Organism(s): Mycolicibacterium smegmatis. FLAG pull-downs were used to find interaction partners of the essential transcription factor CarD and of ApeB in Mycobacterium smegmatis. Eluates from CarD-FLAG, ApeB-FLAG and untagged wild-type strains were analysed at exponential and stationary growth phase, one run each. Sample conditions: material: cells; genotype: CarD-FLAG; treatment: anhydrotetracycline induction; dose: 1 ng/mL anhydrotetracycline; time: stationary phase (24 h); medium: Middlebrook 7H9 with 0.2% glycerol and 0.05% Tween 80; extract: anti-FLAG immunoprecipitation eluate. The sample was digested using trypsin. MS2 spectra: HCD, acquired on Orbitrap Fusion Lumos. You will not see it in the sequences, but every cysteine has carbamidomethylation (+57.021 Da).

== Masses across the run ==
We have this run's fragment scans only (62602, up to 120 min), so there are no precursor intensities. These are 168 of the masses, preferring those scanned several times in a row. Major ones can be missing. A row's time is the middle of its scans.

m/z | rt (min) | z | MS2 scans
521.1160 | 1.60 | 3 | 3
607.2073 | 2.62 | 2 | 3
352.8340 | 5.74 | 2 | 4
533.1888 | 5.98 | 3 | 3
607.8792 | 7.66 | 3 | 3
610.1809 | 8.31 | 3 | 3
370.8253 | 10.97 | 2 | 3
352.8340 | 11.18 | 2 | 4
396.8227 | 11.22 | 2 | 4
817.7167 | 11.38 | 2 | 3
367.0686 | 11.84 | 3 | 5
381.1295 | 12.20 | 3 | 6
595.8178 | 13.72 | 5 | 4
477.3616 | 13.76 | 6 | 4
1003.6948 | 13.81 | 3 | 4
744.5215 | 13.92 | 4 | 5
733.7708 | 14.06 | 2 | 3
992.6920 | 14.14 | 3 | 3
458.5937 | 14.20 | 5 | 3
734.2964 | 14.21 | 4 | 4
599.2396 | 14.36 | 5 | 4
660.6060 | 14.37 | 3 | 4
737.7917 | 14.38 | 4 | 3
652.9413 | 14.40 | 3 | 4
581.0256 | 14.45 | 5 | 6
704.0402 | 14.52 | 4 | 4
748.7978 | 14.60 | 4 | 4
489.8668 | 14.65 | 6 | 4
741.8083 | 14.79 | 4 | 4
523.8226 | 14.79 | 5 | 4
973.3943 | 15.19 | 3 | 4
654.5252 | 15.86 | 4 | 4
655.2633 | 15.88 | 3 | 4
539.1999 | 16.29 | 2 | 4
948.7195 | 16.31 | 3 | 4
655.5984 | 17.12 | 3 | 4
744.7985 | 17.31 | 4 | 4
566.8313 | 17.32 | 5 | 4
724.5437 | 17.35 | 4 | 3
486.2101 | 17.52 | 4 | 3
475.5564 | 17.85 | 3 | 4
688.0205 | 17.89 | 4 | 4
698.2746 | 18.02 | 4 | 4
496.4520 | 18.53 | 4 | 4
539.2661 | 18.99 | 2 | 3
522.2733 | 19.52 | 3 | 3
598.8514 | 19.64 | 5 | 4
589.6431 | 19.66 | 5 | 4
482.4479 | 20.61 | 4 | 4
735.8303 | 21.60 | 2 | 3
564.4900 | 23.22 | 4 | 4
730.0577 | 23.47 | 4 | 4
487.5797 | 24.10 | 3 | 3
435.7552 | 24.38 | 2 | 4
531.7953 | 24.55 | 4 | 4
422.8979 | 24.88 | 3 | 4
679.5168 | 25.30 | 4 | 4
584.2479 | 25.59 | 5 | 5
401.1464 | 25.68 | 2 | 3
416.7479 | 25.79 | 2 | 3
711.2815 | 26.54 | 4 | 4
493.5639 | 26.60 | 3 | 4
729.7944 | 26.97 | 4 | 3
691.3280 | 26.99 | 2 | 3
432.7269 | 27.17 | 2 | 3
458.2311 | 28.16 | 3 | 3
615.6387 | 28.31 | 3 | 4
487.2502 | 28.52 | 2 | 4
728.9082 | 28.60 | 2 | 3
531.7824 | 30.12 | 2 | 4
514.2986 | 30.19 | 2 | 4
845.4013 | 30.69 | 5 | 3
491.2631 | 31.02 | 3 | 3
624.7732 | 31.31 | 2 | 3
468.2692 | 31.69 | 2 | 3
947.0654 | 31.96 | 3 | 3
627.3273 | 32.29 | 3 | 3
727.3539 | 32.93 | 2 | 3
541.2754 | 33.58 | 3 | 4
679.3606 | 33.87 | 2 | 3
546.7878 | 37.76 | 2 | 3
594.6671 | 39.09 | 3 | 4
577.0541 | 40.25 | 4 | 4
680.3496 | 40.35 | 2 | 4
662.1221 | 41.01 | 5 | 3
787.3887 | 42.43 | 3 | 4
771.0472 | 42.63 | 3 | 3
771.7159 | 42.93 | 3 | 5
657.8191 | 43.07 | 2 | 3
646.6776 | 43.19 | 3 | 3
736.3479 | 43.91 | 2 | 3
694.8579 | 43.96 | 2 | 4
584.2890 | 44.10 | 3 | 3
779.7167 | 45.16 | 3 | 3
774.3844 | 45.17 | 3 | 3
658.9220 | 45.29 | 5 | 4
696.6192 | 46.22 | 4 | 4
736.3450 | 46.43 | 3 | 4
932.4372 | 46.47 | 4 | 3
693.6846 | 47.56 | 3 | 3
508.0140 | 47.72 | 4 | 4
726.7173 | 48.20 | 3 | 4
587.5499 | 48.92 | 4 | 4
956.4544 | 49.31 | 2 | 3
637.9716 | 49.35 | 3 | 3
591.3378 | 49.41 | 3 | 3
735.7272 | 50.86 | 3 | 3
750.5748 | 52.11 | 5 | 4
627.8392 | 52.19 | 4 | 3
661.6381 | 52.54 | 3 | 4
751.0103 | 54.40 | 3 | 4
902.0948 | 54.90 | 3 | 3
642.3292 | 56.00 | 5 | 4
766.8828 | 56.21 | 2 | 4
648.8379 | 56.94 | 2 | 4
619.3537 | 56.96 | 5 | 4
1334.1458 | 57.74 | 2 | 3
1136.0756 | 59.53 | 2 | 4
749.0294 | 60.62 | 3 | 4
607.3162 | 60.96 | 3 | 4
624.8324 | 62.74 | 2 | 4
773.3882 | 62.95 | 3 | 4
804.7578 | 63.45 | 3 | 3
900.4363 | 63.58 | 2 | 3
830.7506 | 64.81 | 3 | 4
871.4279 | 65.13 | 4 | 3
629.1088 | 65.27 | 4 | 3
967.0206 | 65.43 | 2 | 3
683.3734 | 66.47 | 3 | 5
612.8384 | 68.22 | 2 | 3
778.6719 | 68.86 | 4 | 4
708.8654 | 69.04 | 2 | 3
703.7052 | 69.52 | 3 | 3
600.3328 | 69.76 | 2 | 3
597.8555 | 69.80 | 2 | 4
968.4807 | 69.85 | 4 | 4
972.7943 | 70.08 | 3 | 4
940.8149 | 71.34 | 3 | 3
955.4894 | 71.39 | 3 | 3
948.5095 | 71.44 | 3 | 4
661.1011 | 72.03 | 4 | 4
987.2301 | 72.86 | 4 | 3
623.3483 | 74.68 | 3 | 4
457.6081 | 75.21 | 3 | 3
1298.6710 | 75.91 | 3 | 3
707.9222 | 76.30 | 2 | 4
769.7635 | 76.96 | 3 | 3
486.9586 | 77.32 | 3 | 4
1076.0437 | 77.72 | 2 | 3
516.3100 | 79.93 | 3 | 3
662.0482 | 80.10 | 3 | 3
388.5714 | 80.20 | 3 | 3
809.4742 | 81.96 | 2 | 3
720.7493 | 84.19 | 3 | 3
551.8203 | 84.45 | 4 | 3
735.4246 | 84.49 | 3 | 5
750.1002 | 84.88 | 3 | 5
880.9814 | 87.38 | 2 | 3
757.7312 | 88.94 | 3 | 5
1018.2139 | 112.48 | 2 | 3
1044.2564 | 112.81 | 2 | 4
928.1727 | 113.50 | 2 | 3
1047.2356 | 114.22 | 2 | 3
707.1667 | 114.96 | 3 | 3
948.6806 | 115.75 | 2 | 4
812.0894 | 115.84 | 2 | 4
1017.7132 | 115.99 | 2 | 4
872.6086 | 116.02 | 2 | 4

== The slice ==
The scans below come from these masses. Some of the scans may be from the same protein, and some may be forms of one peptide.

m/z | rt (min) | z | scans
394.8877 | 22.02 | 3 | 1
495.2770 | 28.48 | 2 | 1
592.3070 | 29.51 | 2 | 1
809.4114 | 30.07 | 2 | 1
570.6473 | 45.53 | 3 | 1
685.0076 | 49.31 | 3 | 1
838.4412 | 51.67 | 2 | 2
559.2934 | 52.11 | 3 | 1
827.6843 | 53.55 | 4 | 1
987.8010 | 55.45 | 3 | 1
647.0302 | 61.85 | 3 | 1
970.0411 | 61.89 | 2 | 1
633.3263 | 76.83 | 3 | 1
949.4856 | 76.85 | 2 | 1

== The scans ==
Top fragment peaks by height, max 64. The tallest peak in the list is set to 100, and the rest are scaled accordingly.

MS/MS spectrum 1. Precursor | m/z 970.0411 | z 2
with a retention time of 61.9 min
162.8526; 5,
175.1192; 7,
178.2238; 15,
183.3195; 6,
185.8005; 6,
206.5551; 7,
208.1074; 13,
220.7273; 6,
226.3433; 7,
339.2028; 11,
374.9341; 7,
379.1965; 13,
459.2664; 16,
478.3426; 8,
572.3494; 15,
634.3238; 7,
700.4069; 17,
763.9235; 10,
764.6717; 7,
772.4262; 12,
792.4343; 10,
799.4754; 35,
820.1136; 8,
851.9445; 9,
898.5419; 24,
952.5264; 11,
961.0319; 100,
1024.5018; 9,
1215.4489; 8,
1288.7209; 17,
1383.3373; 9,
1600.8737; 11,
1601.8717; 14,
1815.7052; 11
Rank 1: QPIGPGTYNLVVQLGNLR (confidence 99%)
Source protein: Uncharacterized protein (MSMEG_6081, A0R565)
Identified fragments:
y1: 175.1192
b2-H2O: 208.1074
b3: 339.2028
b4-NH3: 379.1965
y4: 459.2664
y5: 572.3494
b7-NH3: 634.3238
y6: 700.4069
y14-NH3 2+: 763.9235
y14 2+: 772.4262
y15-NH3 2+: 792.4343
y7: 799.4754
y8: 898.5419
precursor-H2O 2+: 961.0319
b10-NH3: 1024.5018
y11: 1288.7209
y15: 1600.8737
y15 M+1: 1601.8717

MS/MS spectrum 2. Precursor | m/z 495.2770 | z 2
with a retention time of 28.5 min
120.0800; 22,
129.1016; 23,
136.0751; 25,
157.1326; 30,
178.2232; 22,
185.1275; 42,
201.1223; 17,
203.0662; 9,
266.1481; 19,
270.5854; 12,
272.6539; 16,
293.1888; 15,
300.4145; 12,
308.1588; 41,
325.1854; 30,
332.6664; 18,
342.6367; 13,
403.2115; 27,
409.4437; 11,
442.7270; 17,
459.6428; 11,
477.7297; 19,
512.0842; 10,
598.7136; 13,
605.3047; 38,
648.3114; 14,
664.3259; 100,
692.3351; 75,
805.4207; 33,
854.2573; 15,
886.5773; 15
Rank 1: LAISTTPMR (confidence 85%); alternatively another sequence or form (confidence 15%)
Source protein: Diguanylate cyclase (MSMEI_2705, I7FK89)
Identified fragments:
a2: 157.1326
b2: 185.1275
y3: 403.2115
y5: 605.3047
y6: 692.3351
y7: 805.4207

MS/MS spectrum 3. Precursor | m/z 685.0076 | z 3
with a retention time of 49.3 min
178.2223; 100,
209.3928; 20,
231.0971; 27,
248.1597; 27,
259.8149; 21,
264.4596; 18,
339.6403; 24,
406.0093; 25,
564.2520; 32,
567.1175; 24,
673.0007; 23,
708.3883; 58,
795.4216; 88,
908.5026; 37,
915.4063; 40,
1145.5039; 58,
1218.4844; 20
Rank 1: RGNDLETETELSFLEATK (confidence 90%)
Source protein: Chaperone protein DnaJ (dnaJ, A0QQD0)
Identified fragments:
int. ET: 231.0971
y2: 248.1597
b10-H2O 2+: 564.2520
y6: 708.3883
y7: 795.4216
y8: 908.5026
b8: 915.4063
b10: 1145.5039

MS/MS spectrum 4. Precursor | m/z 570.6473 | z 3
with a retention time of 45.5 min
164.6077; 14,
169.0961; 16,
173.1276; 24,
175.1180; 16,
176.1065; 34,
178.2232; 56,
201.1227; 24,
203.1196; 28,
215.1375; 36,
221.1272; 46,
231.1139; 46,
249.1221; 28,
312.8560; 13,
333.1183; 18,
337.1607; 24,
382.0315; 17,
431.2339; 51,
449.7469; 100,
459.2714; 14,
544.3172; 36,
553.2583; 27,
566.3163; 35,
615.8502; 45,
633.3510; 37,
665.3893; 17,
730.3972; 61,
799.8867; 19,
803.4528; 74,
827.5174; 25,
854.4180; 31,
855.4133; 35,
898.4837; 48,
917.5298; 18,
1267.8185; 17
Rank 1: FTMVVTNIGLVACKR at M+1 (confidence 99%)
Source protein: Uncharacterized protein (MSMEG_6081, A0R565)
Identified fragments:
y1: 175.1180
a2: 221.1272
b2-H2O: 231.1139
b2: 249.1221
int. TMVV: 431.2339
y10 2+: 566.3163
y11 2+: 615.8502
y5: 633.3510
y12 2+: 665.3893
y7: 803.4528

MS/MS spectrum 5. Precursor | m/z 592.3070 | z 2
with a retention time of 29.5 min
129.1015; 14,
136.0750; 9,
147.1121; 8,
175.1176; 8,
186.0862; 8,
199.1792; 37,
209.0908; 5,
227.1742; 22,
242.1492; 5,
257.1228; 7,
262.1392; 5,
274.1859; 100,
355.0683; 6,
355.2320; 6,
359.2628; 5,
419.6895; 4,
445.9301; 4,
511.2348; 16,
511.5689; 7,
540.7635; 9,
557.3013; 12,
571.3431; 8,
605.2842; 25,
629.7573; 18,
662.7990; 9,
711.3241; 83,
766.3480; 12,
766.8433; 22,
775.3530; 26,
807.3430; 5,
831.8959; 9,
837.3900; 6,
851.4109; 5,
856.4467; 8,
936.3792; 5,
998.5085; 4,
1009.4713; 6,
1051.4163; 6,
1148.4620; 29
Rank 1: ANAAEGLPGDLR (confidence 90%)
Source protein: Mmpl (MSMEI_0747, I7FWY3)
Identified fragments:
y1: 175.1176
b2: 186.0862
b3: 257.1228
y5: 557.3013
y8: 856.4467

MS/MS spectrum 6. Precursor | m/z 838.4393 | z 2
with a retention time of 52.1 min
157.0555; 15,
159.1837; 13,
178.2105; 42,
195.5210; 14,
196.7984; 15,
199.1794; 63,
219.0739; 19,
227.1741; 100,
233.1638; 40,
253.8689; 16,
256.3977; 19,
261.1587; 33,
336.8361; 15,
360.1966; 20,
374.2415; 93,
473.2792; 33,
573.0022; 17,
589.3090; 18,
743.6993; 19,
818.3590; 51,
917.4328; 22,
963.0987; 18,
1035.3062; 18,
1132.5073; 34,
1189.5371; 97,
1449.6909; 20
Rank 1: IIFLGSQVDDDIANR (confidence 99%)
Source protein: ATP-dependent Clp protease proteolytic subunit (clpP, A0R198)
Identified fragments:
a2: 199.1794
b2: 227.1741
int. IF-CO: 233.1638
int. IF: 261.1587
y3: 360.1966
b3: 374.2415
y4: 473.2792
y7: 818.3590
y8: 917.4328
y10: 1132.5073
y11: 1189.5371
y13: 1449.6909

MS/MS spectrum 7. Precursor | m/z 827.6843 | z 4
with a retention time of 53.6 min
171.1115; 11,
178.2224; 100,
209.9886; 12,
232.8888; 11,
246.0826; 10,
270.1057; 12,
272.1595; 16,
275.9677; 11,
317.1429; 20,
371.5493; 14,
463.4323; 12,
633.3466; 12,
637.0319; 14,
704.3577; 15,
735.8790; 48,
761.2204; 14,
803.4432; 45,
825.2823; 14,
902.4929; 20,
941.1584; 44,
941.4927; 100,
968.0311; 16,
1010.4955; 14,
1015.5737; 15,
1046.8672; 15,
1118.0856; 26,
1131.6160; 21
Rank 1: GITSQPEYVVGDQPKFTMVVTNIGLVACKR (confidence 60%); alternatively another sequence or form (confidence 40%)
Source protein: Uncharacterized protein (MSMEG_6081, A0R565), if the peptide is right
Identified fragments:
b2: 171.1115
b3: 272.1595
int. TSQ: 317.1429
y5: 633.3466
y7: 803.4432
y25 3+: 941.1584
y25 3+ M+1: 941.4927
y10: 1131.6160

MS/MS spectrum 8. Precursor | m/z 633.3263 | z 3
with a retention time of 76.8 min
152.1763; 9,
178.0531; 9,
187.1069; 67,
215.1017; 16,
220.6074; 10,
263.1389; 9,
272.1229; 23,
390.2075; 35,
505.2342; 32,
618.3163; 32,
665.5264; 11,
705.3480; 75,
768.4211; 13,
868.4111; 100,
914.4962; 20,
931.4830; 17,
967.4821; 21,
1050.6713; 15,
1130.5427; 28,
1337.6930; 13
Rank 1: DVGAAVLAAYVYSLDNTR (confidence 99%)
Source protein: Uncharacterized protein (MSMEG_6081, A0R565)
Identified fragments:
a2: 187.1069
b2: 215.1017
int. YV: 263.1389
b3: 272.1229
y3: 390.2075
y4: 505.2342
y5: 618.3163
y6: 705.3480
b9: 768.4211
y7: 868.4111
b10: 931.4830
y8: 967.4821
y9: 1130.5427

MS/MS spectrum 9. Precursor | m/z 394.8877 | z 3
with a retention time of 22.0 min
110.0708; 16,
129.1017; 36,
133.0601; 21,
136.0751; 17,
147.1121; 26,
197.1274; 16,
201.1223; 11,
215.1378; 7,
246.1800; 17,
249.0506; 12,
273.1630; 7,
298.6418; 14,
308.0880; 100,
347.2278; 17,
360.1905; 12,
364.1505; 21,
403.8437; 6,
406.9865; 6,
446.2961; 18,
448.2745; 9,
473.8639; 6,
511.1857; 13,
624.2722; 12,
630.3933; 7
Rank 1: SGGHGDLLVTVK (confidence 99%)
Source protein: Chaperone protein DnaJ (dnaJ, A0QQD0)
Identified fragments:
Imm-H: 110.0708
y1-H2O: 129.1017
y1: 147.1121
y4-NH3 2+: 215.1378
y2: 246.1800
y3: 347.2278
y4: 446.2961
b6: 511.1857
b7: 624.2722

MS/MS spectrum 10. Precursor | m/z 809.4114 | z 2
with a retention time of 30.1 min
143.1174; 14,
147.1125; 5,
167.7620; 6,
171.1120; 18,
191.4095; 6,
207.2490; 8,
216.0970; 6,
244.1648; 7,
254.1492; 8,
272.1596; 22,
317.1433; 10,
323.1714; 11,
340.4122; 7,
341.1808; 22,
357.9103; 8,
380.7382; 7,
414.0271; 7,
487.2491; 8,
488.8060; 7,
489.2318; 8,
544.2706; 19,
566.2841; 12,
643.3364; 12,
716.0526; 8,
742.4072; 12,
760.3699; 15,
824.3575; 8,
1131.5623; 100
Rank 1: GITSQPEYVVGDQPK (confidence 99%)
Source protein: Uncharacterized protein (MSMEG_6081, A0R565)
Identified fragments:
a2: 143.1174
y1: 147.1125
b2: 171.1120
int. SQ: 216.0970
y2: 244.1648
b3-H2O: 254.1492
b3: 272.1596
int. TSQ: 317.1433
b4-H2O: 341.1808
b5: 487.2491
int. PEYV: 489.2318
y5: 544.2706
y10 2+: 566.2841
y6: 643.3364
y7: 742.4072
b11: 1131.5623

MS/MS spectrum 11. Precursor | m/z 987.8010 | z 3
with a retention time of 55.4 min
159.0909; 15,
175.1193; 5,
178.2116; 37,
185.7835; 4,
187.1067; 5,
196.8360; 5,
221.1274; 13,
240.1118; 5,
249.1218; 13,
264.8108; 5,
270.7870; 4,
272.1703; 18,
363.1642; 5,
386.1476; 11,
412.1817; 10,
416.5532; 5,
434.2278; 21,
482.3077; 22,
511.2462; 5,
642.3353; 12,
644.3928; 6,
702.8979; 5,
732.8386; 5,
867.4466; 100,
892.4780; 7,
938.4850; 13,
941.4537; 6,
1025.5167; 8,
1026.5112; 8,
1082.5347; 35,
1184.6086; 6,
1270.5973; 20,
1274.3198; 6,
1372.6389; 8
Rank 1: TFNPGEQVTTEVTWTGMGSAPQCPLPR (confidence 90%)
Source protein: Uncharacterized protein (MSMEG_6081, A0R565)
Identified fragments:
Imm-W: 159.0909
y1: 175.1193
a2: 221.1274
b2: 249.1218
y2: 272.1703
b3: 363.1642
int. PQC: 386.1476
int. PGEQ: 412.1817
y7 2+: 434.2278
y4: 482.3077
int. PGEQV: 511.2462
y5: 642.3353
y7: 867.4466
y8: 938.4850
y9: 1025.5167
y9 M+1: 1026.5112
y10: 1082.5347
y12: 1270.5973

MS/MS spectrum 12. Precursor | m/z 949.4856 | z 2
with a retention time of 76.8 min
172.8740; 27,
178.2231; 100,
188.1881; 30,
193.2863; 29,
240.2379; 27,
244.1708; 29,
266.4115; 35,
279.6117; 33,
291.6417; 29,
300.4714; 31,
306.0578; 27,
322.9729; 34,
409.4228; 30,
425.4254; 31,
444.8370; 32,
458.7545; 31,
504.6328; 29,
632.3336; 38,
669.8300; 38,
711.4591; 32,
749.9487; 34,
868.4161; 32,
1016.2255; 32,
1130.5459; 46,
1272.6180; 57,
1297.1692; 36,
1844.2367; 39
Rank 1: DVGAAVLAAYVYSLDNTR (confidence 60%); alternatively another sequence or form (confidence 40%)
Source protein: Uncharacterized protein (MSMEG_6081, A0R565), if the peptide is right
Identified fragments:
y7: 868.4161
y9: 1130.5459
y11: 1272.6180

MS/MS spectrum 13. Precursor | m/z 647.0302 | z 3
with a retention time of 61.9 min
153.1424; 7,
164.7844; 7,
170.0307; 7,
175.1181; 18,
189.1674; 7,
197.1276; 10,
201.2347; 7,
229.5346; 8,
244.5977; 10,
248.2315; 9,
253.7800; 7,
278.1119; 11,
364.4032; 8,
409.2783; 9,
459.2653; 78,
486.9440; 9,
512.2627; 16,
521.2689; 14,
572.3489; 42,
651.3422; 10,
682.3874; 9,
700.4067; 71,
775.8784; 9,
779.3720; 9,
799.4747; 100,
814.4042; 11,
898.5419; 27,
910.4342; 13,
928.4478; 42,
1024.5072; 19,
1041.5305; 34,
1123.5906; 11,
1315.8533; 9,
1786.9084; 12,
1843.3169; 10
The same neutral mass as scan 1, at another charge and at about the same time. Recurring here: that scan's y1, y4, y5, y6, y7 and y8.
Rank 1: QPIGPGTYNLVVQLGNLR (confidence 99%)
Source protein: Uncharacterized protein (MSMEG_6081, A0R565)
Identified fragments:
y1: 175.1181
int. YN: 278.1119
y4: 459.2653
y5: 572.3489
b7: 651.3422
y6: 700.4067
y7: 799.4747
b8: 814.4042
y8: 898.5419
b9-H2O: 910.4342
b9: 928.4478
b10-NH3: 1024.5072
b10: 1041.5305

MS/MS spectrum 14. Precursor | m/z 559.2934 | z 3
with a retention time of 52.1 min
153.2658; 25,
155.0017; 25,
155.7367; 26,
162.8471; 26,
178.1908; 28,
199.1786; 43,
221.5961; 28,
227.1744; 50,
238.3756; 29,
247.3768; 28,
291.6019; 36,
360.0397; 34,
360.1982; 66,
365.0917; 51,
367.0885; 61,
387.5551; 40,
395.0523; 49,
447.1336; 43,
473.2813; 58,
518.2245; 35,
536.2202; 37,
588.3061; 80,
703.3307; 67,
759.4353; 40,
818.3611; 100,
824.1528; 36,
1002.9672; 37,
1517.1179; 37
Same neutral mass as scan 6, at another charge and at about the same time. Recurring here: scan 6's b2, y3, y4 and y7.
Rank 1: IIFLGSQVDDDIANR (confidence 99%)
Source protein: ATP-dependent Clp protease proteolytic subunit (clpP, A0R198)
Identified fragments:
a2: 199.1786
b2: 227.1744
y3: 360.1982
y4: 473.2813
y5: 588.3061
y6: 703.3307
b7: 759.4353
y7: 818.3611

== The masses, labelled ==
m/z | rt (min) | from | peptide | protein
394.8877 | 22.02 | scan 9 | SGGHGDLLVTVK | dnaJ
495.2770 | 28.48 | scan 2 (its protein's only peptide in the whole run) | LAISTTPMR | Diguanylate cyclase (I7FK89) (rests on one peptide)
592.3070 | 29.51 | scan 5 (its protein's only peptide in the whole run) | ANAAEGLPGDLR | Mmpl (I7FWY3) (rests on one peptide)
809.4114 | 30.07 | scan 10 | GITSQPEYVVGDQPK | Uncharacterized protein (A0R565)
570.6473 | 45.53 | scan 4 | FTMVVTNIGLVACKR at M+1 | Uncharacterized protein (A0R565)
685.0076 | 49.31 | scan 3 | RGNDLETETELSFLEATK | dnaJ
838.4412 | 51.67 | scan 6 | IIFLGSQVDDDIANR | clpP
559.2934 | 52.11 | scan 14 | IIFLGSQVDDDIANR | clpP
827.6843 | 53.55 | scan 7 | GITSQPEYVVGDQPKFTMVVTNIGLVACKR (uncertain) | Uncharacterized protein (A0R565), if the peptide is right
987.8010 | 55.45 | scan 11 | TFNPGEQVTTEVTWTGMGSAPQCPLPR | Uncharacterized protein (A0R565)
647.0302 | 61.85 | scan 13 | QPIGPGTYNLVVQLGNLR | Uncharacterized protein (A0R565)
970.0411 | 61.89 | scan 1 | QPIGPGTYNLVVQLGNLR | Uncharacterized protein (A0R565)
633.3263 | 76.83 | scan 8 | DVGAAVLAAYVYSLDNTR | Uncharacterized protein (A0R565)
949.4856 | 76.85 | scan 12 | DVGAAVLAAYVYSLDNTR (uncertain) | Uncharacterized protein (A0R565), if the peptide is right

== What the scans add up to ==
- Scans 1, 4, 8, 10, 11 and 13: 5 peptides of Uncharacterized protein (MSMEG_6081, A0R565). These scans cover residues 119-166 and 183-227 of its 261 residues. Scans 7 and 12 may belong here too.
- Scans 3 and 9: 2 peptides of Chaperone protein DnaJ (dnaJ, A0QQD0). These scans cover residues 141-158 and 342-353 of its 390 residues.